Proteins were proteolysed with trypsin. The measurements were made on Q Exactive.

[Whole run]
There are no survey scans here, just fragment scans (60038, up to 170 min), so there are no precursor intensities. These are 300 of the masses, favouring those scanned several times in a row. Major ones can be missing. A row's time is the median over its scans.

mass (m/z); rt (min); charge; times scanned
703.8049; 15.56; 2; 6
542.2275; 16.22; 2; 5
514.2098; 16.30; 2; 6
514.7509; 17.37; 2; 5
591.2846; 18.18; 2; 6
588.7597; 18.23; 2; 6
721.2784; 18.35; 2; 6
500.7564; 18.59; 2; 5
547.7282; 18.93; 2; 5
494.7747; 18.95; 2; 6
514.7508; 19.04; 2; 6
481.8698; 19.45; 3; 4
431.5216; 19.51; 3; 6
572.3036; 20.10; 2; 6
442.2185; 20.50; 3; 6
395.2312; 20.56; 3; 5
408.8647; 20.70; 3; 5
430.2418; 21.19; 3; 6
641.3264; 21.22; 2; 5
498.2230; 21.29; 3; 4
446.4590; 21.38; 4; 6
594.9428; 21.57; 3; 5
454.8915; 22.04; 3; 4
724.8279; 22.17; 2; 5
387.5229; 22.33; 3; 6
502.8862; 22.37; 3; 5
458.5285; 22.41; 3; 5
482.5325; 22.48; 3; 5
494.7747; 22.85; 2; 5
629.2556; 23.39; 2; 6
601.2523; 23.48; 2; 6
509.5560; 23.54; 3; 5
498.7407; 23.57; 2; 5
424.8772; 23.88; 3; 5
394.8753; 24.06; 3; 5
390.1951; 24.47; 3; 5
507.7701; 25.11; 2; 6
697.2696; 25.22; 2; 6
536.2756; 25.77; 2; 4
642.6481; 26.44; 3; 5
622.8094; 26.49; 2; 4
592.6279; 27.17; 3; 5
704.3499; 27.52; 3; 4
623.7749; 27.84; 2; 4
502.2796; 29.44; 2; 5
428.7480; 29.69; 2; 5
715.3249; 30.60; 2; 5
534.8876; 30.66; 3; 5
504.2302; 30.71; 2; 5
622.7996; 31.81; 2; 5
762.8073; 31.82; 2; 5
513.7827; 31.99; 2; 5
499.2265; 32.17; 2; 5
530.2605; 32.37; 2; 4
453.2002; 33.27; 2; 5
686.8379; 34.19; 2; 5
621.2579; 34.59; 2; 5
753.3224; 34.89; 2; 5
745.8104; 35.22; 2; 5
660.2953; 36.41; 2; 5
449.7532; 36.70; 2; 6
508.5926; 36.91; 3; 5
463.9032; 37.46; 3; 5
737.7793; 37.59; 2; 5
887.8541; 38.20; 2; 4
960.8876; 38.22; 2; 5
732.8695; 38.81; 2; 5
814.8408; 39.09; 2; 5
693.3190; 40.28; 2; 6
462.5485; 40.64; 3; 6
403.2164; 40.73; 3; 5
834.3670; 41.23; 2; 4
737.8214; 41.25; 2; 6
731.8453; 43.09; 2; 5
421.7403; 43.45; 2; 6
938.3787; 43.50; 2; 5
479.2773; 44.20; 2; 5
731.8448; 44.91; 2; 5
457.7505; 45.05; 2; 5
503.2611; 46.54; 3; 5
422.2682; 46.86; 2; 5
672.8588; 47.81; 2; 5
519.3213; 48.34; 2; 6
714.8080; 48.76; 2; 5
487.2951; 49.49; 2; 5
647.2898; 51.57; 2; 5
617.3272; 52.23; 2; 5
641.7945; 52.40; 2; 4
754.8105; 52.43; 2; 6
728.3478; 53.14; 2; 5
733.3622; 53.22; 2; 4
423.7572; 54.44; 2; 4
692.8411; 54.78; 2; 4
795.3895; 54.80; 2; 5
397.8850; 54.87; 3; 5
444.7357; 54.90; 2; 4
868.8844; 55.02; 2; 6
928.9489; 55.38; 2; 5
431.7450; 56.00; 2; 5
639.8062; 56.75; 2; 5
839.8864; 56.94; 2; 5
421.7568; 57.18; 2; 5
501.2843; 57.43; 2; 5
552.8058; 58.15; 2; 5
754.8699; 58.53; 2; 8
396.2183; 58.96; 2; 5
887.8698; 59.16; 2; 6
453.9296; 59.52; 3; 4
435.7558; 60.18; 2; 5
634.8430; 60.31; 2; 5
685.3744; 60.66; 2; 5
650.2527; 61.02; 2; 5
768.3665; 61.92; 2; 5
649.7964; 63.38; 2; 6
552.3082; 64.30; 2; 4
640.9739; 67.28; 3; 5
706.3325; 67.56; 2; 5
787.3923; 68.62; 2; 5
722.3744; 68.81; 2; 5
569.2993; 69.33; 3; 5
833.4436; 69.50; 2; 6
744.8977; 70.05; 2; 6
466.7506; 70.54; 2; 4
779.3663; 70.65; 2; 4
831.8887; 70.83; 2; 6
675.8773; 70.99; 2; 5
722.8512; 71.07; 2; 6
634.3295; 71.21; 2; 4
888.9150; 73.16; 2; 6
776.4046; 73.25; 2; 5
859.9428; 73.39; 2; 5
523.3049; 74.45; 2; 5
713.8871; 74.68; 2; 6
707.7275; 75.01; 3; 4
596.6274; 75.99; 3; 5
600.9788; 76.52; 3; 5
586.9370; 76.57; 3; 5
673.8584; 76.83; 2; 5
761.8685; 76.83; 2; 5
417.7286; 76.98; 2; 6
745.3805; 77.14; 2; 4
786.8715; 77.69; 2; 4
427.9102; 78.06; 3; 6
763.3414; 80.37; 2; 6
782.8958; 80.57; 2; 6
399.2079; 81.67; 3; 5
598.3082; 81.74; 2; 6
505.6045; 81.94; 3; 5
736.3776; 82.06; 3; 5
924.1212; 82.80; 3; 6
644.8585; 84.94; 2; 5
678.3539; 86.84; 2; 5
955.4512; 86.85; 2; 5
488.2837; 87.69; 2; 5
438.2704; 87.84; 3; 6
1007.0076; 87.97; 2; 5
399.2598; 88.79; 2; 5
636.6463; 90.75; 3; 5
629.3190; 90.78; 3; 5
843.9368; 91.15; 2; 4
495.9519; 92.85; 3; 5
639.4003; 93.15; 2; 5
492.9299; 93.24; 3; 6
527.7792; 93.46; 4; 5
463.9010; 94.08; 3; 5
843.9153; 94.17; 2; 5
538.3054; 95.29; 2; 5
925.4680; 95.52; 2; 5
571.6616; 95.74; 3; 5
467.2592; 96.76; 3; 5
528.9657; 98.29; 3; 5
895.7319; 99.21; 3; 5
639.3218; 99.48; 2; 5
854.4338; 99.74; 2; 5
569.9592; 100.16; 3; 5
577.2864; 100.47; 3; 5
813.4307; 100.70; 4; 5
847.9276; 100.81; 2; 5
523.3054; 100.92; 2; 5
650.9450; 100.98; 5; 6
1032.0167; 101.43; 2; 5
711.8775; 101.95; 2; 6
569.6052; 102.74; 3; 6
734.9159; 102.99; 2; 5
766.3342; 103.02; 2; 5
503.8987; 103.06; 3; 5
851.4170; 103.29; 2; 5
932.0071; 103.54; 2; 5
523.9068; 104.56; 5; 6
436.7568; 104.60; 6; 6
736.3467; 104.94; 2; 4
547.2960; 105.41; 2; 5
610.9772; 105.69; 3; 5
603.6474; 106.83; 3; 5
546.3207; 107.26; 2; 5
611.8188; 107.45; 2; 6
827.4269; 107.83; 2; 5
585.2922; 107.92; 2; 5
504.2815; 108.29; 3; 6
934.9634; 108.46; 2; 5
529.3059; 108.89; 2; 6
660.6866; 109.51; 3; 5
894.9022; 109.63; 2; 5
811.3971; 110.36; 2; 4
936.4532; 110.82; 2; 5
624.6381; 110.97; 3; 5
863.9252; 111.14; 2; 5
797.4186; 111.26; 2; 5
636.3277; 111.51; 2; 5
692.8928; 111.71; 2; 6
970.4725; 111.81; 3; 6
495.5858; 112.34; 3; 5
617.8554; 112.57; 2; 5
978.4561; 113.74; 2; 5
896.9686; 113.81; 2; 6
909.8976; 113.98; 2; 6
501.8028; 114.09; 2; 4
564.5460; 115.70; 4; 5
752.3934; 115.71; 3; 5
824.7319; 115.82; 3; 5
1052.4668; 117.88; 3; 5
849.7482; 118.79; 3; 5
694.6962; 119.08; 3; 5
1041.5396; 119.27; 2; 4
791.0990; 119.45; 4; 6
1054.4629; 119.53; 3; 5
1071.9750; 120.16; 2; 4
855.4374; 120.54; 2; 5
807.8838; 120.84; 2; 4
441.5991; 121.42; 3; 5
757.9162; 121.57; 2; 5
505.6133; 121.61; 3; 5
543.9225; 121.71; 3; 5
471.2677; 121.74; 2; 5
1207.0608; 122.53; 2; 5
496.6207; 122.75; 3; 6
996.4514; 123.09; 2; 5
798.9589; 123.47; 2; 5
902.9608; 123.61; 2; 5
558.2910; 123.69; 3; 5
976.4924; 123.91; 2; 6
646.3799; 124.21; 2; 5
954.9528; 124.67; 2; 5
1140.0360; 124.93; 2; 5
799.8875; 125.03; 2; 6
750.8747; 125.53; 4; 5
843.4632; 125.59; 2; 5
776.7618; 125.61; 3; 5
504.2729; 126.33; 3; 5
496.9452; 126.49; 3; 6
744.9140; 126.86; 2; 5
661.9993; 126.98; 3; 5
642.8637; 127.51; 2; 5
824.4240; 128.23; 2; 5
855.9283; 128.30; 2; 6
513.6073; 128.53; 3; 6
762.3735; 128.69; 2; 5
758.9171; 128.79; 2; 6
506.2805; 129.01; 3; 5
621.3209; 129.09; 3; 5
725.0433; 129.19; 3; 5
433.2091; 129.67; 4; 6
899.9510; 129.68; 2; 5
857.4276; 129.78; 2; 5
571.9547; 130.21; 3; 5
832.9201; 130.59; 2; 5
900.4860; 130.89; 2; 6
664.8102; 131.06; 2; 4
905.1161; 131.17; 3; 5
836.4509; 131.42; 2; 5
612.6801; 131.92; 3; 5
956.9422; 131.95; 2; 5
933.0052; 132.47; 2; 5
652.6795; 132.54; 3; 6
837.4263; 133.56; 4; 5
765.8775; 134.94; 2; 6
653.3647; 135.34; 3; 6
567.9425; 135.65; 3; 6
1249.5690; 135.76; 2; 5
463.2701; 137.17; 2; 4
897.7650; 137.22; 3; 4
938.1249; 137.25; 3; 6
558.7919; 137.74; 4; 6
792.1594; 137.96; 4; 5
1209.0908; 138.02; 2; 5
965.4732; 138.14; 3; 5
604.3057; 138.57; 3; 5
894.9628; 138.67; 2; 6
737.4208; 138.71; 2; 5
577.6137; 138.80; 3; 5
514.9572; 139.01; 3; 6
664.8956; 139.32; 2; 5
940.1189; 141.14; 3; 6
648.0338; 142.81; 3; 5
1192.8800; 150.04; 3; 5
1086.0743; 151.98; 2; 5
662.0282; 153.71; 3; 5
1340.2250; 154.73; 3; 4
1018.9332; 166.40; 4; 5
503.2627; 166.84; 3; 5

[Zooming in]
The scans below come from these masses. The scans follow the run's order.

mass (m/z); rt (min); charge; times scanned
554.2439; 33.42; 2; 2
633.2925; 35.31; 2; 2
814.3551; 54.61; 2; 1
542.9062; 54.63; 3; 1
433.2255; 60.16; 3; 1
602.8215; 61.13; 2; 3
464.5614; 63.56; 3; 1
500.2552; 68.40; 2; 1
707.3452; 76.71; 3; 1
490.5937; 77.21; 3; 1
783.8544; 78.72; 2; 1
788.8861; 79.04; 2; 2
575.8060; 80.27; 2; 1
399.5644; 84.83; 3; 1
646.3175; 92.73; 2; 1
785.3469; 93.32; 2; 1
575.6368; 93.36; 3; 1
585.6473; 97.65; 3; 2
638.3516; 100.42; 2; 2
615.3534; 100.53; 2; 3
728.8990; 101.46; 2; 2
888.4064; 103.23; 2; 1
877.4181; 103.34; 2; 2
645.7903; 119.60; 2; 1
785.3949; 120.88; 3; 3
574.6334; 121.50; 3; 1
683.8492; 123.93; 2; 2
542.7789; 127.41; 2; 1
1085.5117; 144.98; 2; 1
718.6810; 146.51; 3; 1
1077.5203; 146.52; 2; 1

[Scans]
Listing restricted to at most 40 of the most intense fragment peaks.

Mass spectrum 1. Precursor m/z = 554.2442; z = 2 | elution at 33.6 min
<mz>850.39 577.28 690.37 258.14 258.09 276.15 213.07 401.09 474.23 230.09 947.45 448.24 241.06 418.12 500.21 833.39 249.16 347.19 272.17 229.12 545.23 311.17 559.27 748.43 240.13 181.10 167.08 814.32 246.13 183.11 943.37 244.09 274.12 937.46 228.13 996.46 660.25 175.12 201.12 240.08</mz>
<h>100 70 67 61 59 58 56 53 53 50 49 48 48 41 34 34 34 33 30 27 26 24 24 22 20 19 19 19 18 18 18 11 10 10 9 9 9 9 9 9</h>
What it could be:
- C[Carbamidomethyl]PC[Carbamidomethyl]LETAEK: 99%
Assigned peaks:
850.39	y7
577.28	y5
690.37	y6
258.14	y2-H2O
258.09	b2
276.15	y2
474.23	y8++
230.09	a2
947.45	y8
448.24	y4
418.12	b3
500.21	internal-PC[Carbamidomethyl]LE
347.19	y3
545.23	precursor-H2O++
559.27	y5-H2O
814.32	b7-H2O
246.13	internal-C[Carbamidomethyl]L-CO
943.37	b8-H2O
274.12	internal-C[Carbamidomethyl]L
660.25	b5
240.08	b2-H2O

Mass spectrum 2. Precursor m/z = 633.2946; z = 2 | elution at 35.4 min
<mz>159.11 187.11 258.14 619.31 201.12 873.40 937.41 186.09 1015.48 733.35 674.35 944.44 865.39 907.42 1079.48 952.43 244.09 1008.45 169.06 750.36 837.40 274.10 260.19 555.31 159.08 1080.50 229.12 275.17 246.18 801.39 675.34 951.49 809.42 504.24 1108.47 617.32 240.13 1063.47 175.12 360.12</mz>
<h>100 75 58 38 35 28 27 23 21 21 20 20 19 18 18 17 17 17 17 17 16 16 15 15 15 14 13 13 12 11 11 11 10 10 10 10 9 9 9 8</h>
What it could be:
- SVAAGM[Oxidation]NPM[Oxidation]DLK: 65%
- SVAAGM[Oxidation]NP[Oxidation]MDLK: 5%
Same sequence; the site is what is uncertain.
Assigned peaks (top candidate):
159.11	a2
187.11	b2
258.14	b3
619.31	y5
201.12	internal-DL-CO
873.40	y8-CH4SO
937.41	y8
1015.48	y10-CH4SO
733.35	y6
944.44	y9-CH4SO
1079.48	y10
1008.45	y9
260.19	y2
555.31	y5-CH4SO
229.12	internal-DL
504.24	y4-H2O
240.13	b3-H2O
360.12	internal-PM[Oxidation]D

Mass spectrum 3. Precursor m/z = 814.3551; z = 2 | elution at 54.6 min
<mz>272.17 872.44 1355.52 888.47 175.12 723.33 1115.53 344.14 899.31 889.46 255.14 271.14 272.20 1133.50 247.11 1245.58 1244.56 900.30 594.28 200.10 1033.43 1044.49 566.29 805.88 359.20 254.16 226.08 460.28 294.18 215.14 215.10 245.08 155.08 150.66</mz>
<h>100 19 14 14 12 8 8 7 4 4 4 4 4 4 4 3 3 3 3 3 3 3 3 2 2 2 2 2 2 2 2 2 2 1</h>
What it could be:
- VDEIHEEC[Carbamidomethyl]DLDPR at M+1: 99%
Assigned peaks:
272.17	y2
1355.52	b11
175.12	y1
723.33	b6
344.14	b3
255.14	y2-NH3
594.28	b5
1033.43	y8
566.29	a5
254.16	y2-H2O
215.10	b2
245.08	internal-DE

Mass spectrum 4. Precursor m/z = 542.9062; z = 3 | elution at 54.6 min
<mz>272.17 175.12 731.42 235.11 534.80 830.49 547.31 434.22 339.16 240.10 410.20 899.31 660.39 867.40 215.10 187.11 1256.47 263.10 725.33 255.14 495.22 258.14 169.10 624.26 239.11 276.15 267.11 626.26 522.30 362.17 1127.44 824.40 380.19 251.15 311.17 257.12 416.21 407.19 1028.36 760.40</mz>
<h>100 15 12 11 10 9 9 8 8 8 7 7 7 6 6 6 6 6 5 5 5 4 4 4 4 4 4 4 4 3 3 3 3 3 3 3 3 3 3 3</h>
What it could be:
- VDEIHEEC[Carbamidomethyl]DLDPR: 90%
Assigned peaks:
272.17	y2
175.12	y1
215.10	b2
187.11	a2
255.14	y2-NH3
495.22	internal-DEIH
239.11	internal-HE-CO
267.11	internal-HE
362.17	b6++
1127.44	b9
380.19	internal-EIH
251.15	internal-IH

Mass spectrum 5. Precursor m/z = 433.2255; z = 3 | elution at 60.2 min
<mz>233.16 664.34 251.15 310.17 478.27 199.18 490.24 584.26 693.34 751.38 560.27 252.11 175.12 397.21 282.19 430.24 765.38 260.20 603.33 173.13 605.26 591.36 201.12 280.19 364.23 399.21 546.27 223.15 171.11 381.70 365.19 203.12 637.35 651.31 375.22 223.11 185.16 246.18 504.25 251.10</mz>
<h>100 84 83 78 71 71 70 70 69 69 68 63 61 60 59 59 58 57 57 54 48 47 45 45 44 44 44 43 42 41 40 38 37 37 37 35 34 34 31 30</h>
What it could be:
- LLHNIM[Oxidation]YSYK: 99%
Assigned peaks:
310.17	y2
478.27	b4
199.18	a2
560.27	y4
397.21	y3
591.36	b5
364.23	b3
365.19	internal-LHN

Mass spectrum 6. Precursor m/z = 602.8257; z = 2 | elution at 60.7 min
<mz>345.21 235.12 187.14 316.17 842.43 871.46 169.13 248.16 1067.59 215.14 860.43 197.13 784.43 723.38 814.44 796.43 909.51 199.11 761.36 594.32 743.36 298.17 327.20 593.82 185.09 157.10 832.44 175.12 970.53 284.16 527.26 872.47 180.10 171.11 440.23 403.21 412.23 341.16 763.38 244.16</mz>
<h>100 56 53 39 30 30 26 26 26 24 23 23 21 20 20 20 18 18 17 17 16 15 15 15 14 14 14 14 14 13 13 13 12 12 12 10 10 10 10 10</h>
What it could be:
- HPVSPWGVPTK: 99%
Assigned peaks:
345.21	y3
235.12	b2
316.17	b3-H2O
842.43	b8-H2O
871.46	y8
169.13	internal-PV-CO
248.16	y2
1067.59	y10
860.43	b8
197.13	internal-PV
784.43	y7
199.11	internal-PT
761.36	b7
594.32	precursor-H2O++ M+1
743.36	b7-H2O
298.17	internal-VPT
327.20	y3-H2O
593.82	precursor-H2O++
185.09	internal-SP
157.10	internal-GV
832.44	a8
970.53	y9
284.16	internal-PVS
171.11	internal-PT-CO
440.23	internal-PWGV
403.21	b4-H2O
341.16	internal-PWG

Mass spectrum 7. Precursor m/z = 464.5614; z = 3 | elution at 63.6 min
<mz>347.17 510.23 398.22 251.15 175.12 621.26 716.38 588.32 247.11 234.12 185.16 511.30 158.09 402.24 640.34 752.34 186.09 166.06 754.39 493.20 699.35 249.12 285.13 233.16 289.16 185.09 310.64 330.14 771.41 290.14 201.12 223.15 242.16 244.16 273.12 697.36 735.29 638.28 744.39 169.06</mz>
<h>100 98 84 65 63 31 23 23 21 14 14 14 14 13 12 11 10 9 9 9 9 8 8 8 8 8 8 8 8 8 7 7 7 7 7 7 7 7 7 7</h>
What it could be:
- LHFIEGGQYGDR: 99%
Assigned peaks:
347.17	y3
510.23	y4
398.22	b3
251.15	b2
175.12	y1
621.26	y5-NH3
247.11	y4-NH3++
511.30	b4
158.09	y1-NH3
640.34	b5
186.09	internal-GQ
754.39	b7
493.20	y4-NH3
285.13	internal-HF
310.64	y5-H2O++
330.14	y3-NH3
290.14	y2
223.15	a2
273.12	y2-NH3
697.36	b6
735.29	y7-NH3
638.28	y5

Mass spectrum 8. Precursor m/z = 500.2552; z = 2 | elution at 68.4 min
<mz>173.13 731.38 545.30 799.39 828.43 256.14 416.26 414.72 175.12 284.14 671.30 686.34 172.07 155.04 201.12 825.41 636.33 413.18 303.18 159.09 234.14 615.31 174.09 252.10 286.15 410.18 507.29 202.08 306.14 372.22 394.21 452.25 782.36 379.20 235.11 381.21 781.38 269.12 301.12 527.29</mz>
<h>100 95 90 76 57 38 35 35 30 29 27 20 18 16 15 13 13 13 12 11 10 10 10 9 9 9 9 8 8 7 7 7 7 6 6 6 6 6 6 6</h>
What it could be:
- GNPWEIQR: 99%
Assigned peaks:
731.38	y5
545.30	y4
828.43	y6
256.14	internal-PW-CO
416.26	y3
414.72	y6++
175.12	y1
284.14	internal-PW
172.07	b2
155.04	b2-NH3
413.18	internal-PWE
303.18	y2
159.09	Imm-W
252.10	b3-NH3
286.15	y2-NH3
269.12	b3
527.29	y4-H2O

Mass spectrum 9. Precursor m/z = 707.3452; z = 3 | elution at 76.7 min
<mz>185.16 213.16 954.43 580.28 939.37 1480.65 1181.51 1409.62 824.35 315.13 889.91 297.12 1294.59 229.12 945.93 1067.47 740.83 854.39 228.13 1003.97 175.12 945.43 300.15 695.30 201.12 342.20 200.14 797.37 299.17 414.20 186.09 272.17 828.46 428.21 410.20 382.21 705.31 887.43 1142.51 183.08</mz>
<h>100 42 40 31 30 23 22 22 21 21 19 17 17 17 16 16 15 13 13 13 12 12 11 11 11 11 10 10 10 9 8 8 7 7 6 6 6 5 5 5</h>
What it could be: unknown

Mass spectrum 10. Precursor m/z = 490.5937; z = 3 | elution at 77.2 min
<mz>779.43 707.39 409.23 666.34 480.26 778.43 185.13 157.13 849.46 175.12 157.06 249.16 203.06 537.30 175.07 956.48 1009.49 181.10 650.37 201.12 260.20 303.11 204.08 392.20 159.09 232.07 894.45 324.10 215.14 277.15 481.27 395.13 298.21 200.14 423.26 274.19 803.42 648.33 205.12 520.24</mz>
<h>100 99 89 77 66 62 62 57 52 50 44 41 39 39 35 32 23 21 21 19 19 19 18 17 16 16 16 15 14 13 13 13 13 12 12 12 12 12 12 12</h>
What it could be:
- LALYC[Carbamidomethyl]AAGGIAPHR: 99%
Assigned peaks:
707.39	y7
409.23	y3
480.26	y4
778.43	y8
185.13	b2
157.13	a2
849.46	y9
175.12	y1
249.16	internal-LY-CO
1009.49	y10
650.37	y6
303.11	internal-C[Carbamidomethyl]AA
204.08	internal-C[Carbamidomethyl]A-CO
392.20	y3-NH3
232.07	internal-C[Carbamidomethyl]A
324.10	internal-YC[Carbamidomethyl]
277.15	internal-LY
395.13	internal-YC[Carbamidomethyl]A
298.21	b3
648.33	b13++
205.12	y3++

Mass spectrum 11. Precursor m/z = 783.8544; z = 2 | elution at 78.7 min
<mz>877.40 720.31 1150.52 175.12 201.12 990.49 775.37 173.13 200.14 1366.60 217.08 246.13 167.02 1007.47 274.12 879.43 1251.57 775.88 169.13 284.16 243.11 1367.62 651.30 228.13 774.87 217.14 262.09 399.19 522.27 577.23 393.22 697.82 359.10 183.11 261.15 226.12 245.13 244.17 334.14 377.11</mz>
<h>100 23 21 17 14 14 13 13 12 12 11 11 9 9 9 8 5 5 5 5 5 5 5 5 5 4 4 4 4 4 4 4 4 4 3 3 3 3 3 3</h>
What it could be:
- VTDTC[Carbamidomethyl]IPEEEAFR: 90%
Assigned peaks:
877.40	y7
1150.52	y9
175.12	y1
201.12	b2
990.49	y8
173.13	a2
1366.60	y11
217.08	internal-TD
246.13	internal-C[Carbamidomethyl]I-CO
274.12	internal-C[Carbamidomethyl]I
1251.57	y10
651.30	y5
262.09	internal-TC[Carbamidomethyl]
399.19	b4-H2O
522.27	y4
577.23	b5
393.22	y3
359.10	internal-DTC[Carbamidomethyl]-H2O
183.11	b2-H2O
377.11	internal-DTC[Carbamidomethyl]

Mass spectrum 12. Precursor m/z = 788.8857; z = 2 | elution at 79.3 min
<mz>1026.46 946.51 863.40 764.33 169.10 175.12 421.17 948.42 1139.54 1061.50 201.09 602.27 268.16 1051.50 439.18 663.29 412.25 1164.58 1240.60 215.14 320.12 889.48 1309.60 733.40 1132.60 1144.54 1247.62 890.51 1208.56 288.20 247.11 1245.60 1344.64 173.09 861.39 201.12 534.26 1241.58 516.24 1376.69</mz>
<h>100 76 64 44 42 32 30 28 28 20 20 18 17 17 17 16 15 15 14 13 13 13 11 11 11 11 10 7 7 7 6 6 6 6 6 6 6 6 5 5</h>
What it could be: unassigned

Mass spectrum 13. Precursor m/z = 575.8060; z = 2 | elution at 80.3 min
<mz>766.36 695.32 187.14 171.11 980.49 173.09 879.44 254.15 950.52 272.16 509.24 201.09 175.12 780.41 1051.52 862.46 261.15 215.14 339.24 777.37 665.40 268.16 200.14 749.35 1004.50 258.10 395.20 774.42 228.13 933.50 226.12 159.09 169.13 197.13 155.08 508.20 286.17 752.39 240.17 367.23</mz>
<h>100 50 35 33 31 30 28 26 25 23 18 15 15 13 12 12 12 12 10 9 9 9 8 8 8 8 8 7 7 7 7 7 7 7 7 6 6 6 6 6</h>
What it could be:
- VATIAWNGYR: 99%
Assigned peaks:
766.36	y6
695.32	y5
187.14	internal-TI-CO
171.11	b2
980.49	y8
173.09	internal-AT
879.44	y7
254.15	b3-H2O
272.16	b3
509.24	y4
175.12	y1
1051.52	y9
215.14	internal-TI
268.16	internal-ATI-H2O
395.20	y3
159.09	Imm-W
197.13	internal-TI-H2O
155.08	internal-AT-H2O
286.17	internal-ATI
367.23	b4-H2O

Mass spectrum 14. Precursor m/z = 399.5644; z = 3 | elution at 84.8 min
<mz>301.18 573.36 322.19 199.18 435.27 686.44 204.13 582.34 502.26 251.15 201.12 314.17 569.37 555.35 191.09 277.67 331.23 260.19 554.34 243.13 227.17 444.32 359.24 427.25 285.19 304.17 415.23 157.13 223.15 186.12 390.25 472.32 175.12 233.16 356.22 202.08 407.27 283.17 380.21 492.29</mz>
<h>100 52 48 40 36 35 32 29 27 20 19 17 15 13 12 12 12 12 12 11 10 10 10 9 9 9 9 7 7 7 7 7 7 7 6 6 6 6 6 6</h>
What it could be:
- ALHLFLSNPGK: 99%
Assigned peaks:
301.18	y3
322.19	b3
435.27	b4
204.13	y2
582.34	b5
502.26	y5
251.15	internal-LH
201.12	internal-LS
554.34	a5
304.17	b3-H2O
415.23	y4
157.13	a2
223.15	internal-LH-CO
186.12	y2-H2O
202.08	internal-SN
407.27	a4
283.17	y3-H2O

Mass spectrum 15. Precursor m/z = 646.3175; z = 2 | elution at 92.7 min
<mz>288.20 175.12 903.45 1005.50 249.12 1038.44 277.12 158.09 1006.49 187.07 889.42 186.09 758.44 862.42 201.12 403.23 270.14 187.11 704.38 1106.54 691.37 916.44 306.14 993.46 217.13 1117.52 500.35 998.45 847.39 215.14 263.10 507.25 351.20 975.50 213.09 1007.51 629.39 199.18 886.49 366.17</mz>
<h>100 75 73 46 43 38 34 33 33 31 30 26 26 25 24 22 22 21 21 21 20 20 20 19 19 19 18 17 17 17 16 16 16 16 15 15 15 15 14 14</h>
What it could be:
- DGISC[Carbamidomethyl]EIIDLR at M+1: 90%
Assigned peaks:
288.20	y2
175.12	y1
1005.50	y8
158.09	y1-NH3
758.44	y6
403.23	y3
629.39	y5

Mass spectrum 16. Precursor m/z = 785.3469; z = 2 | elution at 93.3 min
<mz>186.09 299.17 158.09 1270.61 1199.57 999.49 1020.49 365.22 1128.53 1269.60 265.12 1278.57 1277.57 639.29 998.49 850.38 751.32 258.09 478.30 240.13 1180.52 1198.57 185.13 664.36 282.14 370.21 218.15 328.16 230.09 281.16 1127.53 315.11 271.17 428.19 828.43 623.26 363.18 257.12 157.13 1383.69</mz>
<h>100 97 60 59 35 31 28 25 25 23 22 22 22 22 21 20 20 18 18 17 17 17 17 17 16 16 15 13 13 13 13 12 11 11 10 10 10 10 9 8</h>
What it could be:
- YEPC[Carbamidomethyl]GLVQMEGMR: 99%
Assigned peaks:
158.09	y1-NH3
1020.49	y9
265.12	a2
1278.57	y11 M+1
1277.57	y11
639.29	y11++
850.38	y7
751.32	y6
1180.52	y10
315.11	internal-PC[Carbamidomethyl]G
428.19	internal-PC[Carbamidomethyl]GL
623.26	y5
363.18	y3

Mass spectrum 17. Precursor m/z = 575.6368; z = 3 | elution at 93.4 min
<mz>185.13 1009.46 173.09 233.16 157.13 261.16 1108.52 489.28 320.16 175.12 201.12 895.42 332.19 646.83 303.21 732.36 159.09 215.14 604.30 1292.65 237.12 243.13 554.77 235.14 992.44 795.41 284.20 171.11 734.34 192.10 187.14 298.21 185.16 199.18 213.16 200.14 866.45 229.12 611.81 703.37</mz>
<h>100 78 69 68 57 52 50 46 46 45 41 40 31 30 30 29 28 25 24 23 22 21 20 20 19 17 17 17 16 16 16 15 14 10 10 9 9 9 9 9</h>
What it could be:
- TAFIALVNYQDGEKR: 99%
Assigned peaks:
185.13	internal-IA
1009.46	y8
173.09	b2
233.16	internal-FI-CO
157.13	internal-IA-CO
261.16	internal-FI
1108.52	y9
489.28	y4
320.16	b3
175.12	y1
895.42	y7
332.19	internal-AFI
646.83	y11++
303.21	y2
732.36	y6
604.30	y5
1292.65	y11
554.77	y9++
992.44	y8-NH3
284.20	internal-ALV
298.21	internal-IAL
185.16	internal-LV-CO
213.16	internal-LV
703.37	y12++

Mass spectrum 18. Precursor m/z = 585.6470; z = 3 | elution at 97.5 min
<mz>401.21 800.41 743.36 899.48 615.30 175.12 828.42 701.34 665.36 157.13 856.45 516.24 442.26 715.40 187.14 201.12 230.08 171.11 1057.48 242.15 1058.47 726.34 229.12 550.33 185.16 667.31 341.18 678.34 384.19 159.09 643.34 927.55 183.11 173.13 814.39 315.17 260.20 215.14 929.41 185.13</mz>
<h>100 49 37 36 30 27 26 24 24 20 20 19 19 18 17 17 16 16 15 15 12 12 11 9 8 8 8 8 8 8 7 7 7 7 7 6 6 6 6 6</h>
What it could be:
- KGDEISAVVLQVDPER: 99%
Assigned peaks:
401.21	y3
800.41	b8
743.36	y6
899.48	b9
615.30	y5
175.12	y1
701.34	b7
856.45	y7
516.24	y4
201.12	internal-IS
171.11	internal-AV
242.15	internal-LQ
726.34	y6-NH3
384.19	y3-NH3
183.11	internal-IS-H2O
173.13	internal-IS-CO

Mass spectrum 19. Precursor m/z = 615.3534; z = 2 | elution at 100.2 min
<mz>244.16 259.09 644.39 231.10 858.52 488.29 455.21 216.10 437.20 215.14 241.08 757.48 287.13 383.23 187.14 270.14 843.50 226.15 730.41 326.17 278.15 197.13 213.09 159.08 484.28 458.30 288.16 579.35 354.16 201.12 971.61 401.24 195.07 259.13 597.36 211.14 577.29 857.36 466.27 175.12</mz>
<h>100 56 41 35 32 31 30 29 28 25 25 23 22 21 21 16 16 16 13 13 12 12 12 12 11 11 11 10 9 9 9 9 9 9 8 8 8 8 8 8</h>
What it could be:
- SAGAVILEPIMK at M+1: 99%
Assigned peaks:
488.29	y4
216.10	b3
287.13	b4
843.50	y7
730.41	y6
278.15	y2
159.08	b2

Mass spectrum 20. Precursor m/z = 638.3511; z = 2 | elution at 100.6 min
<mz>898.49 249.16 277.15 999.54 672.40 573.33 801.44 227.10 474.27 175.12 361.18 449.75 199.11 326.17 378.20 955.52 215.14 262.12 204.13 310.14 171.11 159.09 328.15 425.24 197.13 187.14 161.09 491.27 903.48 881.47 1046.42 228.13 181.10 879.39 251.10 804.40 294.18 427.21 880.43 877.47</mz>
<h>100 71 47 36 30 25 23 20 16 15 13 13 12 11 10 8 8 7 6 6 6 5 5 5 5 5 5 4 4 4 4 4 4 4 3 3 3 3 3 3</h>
What it could be:
- YLTPEVVIGER: 99%
Assigned peaks:
898.49	y8
249.16	a2
277.15	b2
999.54	y9
672.40	y6
573.33	y5
801.44	y7
227.10	internal-PE
474.27	y4
175.12	y1
361.18	y3
449.75	y8++
199.11	internal-TP
326.17	internal-PEV
378.20	b3
215.14	internal-LT
310.14	internal-TPE-H2O
171.11	internal-IG
328.15	internal-TPE
425.24	internal-PEVV
197.13	internal-LT-H2O
187.14	internal-LT-CO
491.27	y9-H2O++
881.47	y8-NH3
181.10	internal-TP-H2O
427.21	internal-TPEV

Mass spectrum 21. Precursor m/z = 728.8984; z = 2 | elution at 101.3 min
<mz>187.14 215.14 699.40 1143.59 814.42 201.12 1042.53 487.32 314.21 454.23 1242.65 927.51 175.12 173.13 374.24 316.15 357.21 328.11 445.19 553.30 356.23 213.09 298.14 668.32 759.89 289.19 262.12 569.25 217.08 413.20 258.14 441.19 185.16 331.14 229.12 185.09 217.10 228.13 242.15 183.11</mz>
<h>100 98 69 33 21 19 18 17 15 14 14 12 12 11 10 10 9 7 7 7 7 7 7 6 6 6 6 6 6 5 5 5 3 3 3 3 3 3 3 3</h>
What it could be:
- TLVTDIDPDIQVK: 99%
Assigned peaks:
187.14	a2
215.14	b2
699.40	y6
1143.59	y10
814.42	y7
201.12	internal-VT
1042.53	y9
487.32	y4
314.21	b3
454.23	internal-PDIQ
1242.65	y11
927.51	y8
173.13	internal-VT-CO
374.24	y3
316.15	internal-VTD
357.21	y3-NH3
328.11	internal-DPD
445.19	internal-TDID
553.30	internal-PDIQV
356.23	y3-H2O
213.09	internal-DP
298.14	internal-VTD-H2O
217.08	internal-TD
441.19	internal-DIDP
229.12	internal-DI
185.09	internal-DP-CO
228.13	internal-QV
242.15	internal-IQ
183.11	internal-VT-H2O

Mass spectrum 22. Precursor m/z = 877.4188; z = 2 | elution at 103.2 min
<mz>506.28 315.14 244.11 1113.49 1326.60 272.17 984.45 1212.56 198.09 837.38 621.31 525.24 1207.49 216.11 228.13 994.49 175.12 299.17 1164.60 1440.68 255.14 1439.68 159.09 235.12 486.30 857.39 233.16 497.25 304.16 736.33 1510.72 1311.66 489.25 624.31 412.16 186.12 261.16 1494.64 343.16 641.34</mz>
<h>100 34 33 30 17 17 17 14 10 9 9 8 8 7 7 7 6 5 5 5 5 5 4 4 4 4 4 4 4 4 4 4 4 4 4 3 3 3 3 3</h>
What it could be:
- GWALNVEFTDDPHPR: 99%
Assigned peaks:
506.28	y4
315.14	b3
244.11	b2
1113.49	y9
1326.60	y11
272.17	y2
984.45	y8
1212.56	y10
837.38	y7
621.31	y5
525.24	b5-NH3
216.11	a2
175.12	y1
299.17	internal-ALN
1440.68	y12 M+1
255.14	y2-NH3
1439.68	y12
159.09	Imm-W
235.12	internal-PH
736.33	y6
1510.72	y13
489.25	y4-NH3
624.31	b6-NH3
641.34	b6
Further peaks fit a co-eluting peptide: LNDTFGLSSNGYPTIR, 2+, precursor 877.94. Ions: b2 228.13, b3 343.16, y4 486.30, y9 994.49, y11 1164.60, y12 1311.66

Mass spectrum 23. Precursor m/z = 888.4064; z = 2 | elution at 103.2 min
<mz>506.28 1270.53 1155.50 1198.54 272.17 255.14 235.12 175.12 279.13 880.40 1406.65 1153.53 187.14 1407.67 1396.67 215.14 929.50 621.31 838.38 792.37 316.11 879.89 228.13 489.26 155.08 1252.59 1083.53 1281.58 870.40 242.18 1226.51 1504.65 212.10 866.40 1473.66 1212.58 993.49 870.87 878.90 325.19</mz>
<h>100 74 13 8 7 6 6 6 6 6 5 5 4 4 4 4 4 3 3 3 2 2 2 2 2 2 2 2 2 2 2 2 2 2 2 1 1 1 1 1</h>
What it could be: none found

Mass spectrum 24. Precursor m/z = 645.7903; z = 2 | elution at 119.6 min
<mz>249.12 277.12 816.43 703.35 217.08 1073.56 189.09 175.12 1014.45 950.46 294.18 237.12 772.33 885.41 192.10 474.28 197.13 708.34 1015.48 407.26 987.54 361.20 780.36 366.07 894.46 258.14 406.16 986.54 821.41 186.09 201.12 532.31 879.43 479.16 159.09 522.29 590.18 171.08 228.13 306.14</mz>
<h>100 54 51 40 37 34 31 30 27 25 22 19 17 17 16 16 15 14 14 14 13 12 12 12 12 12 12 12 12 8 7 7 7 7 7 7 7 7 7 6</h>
What it could be:
- FEELCM[Oxidation]DLFK: 99%
Assigned peaks:
249.12	a2
277.12	b2
1014.45	y8
950.46	y8-CH4SO
294.18	y2
772.33	y6
885.41	y7
708.34	y6-CH4SO
407.26	y3
366.07	internal-CM[Oxidation]D
406.16	b3
821.41	y7-CH4SO
479.16	internal-LCM[Oxidation]D
522.29	y4

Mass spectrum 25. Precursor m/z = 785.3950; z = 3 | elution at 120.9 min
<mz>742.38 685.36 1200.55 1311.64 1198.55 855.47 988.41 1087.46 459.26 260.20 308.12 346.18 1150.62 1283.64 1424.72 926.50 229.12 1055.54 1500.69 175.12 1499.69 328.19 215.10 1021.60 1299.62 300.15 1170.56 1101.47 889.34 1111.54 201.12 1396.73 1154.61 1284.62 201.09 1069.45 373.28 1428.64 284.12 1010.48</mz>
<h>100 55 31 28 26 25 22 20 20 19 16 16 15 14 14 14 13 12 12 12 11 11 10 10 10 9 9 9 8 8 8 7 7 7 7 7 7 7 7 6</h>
What it could be:
- VDLYDDGHTAIVEAIGPELGNR: 99%
Assigned peaks:
742.38	y7
685.36	y6
1200.55	b11
855.47	y8
1087.46	b10
459.26	y4
346.18	y3
926.50	y9
229.12	internal-DL
1055.54	y10
1500.69	b14 M+1
175.12	y1
1499.69	b14
328.19	b3
215.10	b2
1299.62	b12
300.15	internal-VEA
201.12	internal-DL-CO
1154.61	y11
201.09	internal-EA
1069.45	b10-H2O
284.12	internal-GPE

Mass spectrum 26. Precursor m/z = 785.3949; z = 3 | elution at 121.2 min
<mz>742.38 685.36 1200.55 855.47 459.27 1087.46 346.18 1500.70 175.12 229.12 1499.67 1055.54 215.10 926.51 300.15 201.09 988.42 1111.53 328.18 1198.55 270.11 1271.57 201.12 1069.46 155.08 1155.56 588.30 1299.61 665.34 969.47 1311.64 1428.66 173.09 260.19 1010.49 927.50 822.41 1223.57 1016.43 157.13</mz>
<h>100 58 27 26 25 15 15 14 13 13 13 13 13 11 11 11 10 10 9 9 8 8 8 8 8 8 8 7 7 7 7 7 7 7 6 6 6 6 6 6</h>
The same precursor as scan 25 and at about the same time. Recurring here: that scan's b14, y1, y3, y4, y6, y7, y8 and y10.
What it could be:
- VDLYDDGHTAIVEAIGPELGNR: 99%
Assigned peaks:
742.38	y7
685.36	y6
1200.55	b11
855.47	y8
459.27	y4
1087.46	b10
346.18	y3
175.12	y1
229.12	internal-DL
1499.67	b14
1055.54	y10
215.10	b2
300.15	internal-VEA
201.09	internal-EA
328.18	b3
201.12	internal-DL-CO
1069.46	b10-H2O
155.08	internal-GP
588.30	y5
1299.61	b12
1428.66	b13
173.09	internal-TA
1016.43	b9

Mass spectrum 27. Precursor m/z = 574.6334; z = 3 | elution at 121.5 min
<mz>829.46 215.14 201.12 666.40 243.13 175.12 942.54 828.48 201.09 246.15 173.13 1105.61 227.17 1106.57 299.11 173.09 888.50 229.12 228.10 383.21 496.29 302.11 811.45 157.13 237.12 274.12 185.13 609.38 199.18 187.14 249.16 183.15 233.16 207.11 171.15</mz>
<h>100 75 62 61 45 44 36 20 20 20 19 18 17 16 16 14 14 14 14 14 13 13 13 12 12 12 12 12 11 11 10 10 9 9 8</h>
What it could be:
- IESSAEYLYGLIHAR: 99%
Assigned peaks:
829.46	y7
215.14	a2
666.40	y6
243.13	b2
175.12	y1
201.09	internal-AE
246.15	y2
1105.61	y9
227.17	internal-LI
173.09	internal-AE-CO
383.21	y3
609.38	y5
199.18	internal-LI-CO

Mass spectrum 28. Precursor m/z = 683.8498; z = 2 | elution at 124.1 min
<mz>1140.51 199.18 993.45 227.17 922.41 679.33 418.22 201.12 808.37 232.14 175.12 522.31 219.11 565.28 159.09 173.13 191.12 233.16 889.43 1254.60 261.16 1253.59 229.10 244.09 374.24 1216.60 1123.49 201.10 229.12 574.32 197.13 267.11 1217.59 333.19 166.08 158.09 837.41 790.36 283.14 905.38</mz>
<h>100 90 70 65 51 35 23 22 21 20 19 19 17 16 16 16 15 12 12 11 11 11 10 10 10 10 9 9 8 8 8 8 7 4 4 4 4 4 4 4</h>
What it could be:
- ILFAENNFWGR: 99%
Assigned peaks:
1140.51	y9
199.18	a2
993.45	y8
227.17	b2
922.41	y7
679.33	y5
418.22	y3
232.14	y2
175.12	y1
219.11	internal-FA
565.28	y4
159.09	Imm-W
191.12	internal-FA-CO
233.16	internal-LF-CO
1254.60	y10 M+1
261.16	internal-LF
1253.59	y10
244.09	internal-EN
374.24	b3
1123.49	y9-NH3
574.32	b5
158.09	y1-NH3
905.38	y7-NH3

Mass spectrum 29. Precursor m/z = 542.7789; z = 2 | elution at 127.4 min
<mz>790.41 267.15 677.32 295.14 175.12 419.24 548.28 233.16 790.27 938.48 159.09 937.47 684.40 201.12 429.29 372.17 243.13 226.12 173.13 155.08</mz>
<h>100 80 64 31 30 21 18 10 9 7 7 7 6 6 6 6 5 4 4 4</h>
What it could be:
- FFIEEMLR: 99%
Assigned peaks:
790.41	y6
267.15	a2
677.32	y5
295.14	b2
175.12	y1
419.24	y3
548.28	y4
938.48	y7 M+1
937.47	y7
372.17	internal-IEE
243.13	internal-IE

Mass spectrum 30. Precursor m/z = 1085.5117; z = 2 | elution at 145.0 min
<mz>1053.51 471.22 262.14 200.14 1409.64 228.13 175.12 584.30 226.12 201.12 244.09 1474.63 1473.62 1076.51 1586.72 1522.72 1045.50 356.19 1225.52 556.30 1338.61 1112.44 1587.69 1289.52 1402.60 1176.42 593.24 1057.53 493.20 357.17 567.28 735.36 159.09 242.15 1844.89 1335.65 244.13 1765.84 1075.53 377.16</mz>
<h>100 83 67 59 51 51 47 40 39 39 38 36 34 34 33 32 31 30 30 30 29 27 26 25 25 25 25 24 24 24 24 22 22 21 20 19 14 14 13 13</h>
What it could be:
- NLQDIIAILGM[Oxidation]DELSEDDK plus a sodium ion in place of a proton (+21.982 Da), site not determined: 90%
Assigned peaks:
1053.51	precursor-CH4SO++
471.22	b4
262.14	y2
200.14	a2
1409.64	y13-CH4SO
228.13	b2
584.30	b5
201.12	internal-LS
244.09	internal-QD
1474.63	y13 M+1
1473.62	y13
1076.51	precursor-H2O++
1586.72	y14
1522.72	y14-CH4SO
356.19	b3
556.30	a5
1289.52	y11
1402.60	y12
1176.42	y10
593.24	y5
357.17	internal-LQD
567.28	b5-NH3
242.15	internal-LQ
1335.65	b12
244.13	y2-H2O
377.16	y3

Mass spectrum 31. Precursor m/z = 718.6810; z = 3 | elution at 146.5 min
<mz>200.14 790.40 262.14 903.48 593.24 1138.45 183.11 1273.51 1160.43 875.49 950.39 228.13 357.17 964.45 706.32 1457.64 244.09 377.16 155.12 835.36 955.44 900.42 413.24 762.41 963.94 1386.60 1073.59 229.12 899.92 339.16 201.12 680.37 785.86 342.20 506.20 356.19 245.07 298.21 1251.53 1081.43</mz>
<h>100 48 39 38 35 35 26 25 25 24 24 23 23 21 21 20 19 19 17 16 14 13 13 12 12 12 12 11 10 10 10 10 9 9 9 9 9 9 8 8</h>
What it could be: unknown

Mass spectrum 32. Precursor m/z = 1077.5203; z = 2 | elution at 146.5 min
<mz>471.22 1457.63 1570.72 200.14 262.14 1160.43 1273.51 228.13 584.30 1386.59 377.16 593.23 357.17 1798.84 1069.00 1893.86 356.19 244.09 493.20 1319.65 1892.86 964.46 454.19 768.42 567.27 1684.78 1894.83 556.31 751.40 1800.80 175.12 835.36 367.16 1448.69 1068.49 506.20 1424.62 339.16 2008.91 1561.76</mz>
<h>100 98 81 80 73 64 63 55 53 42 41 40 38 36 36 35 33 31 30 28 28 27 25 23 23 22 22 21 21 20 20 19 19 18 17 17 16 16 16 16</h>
Relative to scan 30, the neutral mass is about 15.98 Da lighter. Recurring here: that scan's b2, b3, b4, b5, y2, y3 and y5. Moved by the same mass: scan 30's b12 to 1319.65, y10 to 1160.43, y11 to 1273.51, y12 to 1386.59, y13 to 1457.63.
What it could be:
- NLQDIIAILGMDELSEDDK, carrying a sodium ion in place of a proton (+21.982 Da) at an undetermined site: 90%
Assigned peaks:
471.22	b4
1457.63	y13
1570.72	y14
200.14	a2
262.14	y2
1160.43	y10
1273.51	y11
228.13	b2
584.30	b5
1386.59	y12
377.16	y3
593.23	y5
357.17	internal-LQD
1798.84	y16
1069.00	precursor-NH3++
1893.86	b17 M+1
356.19	b3
244.09	internal-QD
1319.65	b12
1892.86	b17
454.19	b4-NH3
768.42	b7
567.27	b5-NH3
556.31	a5
751.40	b7-NH3
835.36	y7
1448.69	b13
1068.49	precursor-H2O++
506.20	y4
339.16	b3-NH3
1561.76	b14

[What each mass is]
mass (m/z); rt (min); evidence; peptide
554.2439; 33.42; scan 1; C[Carbamidomethyl]PC[Carbamidomethyl]LETAEK
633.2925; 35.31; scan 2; SVAAGM[Oxidation]NPM[Oxidation]DLK (uncertain)
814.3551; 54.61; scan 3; VDEIHEEC[Carbamidomethyl]DLDPR at M+1
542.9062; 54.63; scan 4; VDEIHEEC[Carbamidomethyl]DLDPR
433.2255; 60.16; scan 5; LLHNIM[Oxidation]YSYK
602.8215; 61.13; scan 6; HPVSPWGVPTK
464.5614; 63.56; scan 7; LHFIEGGQYGDR
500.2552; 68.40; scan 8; GNPWEIQR
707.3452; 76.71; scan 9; not assigned
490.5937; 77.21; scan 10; LALYC[Carbamidomethyl]AAGGIAPHR
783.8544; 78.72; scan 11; VTDTC[Carbamidomethyl]IPEEEAFR
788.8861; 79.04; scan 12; not assigned
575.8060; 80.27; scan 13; VATIAWNGYR
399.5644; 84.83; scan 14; ALHLFLSNPGK
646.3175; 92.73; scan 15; DGISC[Carbamidomethyl]EIIDLR at M+1
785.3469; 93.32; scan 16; YEPC[Carbamidomethyl]GLVQMEGMR
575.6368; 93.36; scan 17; TAFIALVNYQDGEKR
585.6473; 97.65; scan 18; KGDEISAVVLQVDPER
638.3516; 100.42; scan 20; YLTPEVVIGER
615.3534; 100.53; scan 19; SAGAVILEPIMK at M+1
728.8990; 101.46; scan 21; TLVTDIDPDIQVK
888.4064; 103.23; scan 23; not assigned
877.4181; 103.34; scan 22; GWALNVEFTDDPHPR
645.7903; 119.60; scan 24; FEELCM[Oxidation]DLFK
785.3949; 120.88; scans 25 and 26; VDLYDDGHTAIVEAIGPELGNR
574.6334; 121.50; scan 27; IESSAEYLYGLIHAR
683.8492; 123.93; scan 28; ILFAENNFWGR
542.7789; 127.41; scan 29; FFIEEMLR
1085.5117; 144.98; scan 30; NLQDIIAILGM[Oxidation]DELSEDDK with a sodium ion in place of a proton (+21.982 Da) (unlocalised)
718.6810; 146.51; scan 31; not assigned
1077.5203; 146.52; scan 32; NLQDIIAILGMDELSEDDK, carrying a sodium ion in place of a proton (+21.982 Da) at an undetermined site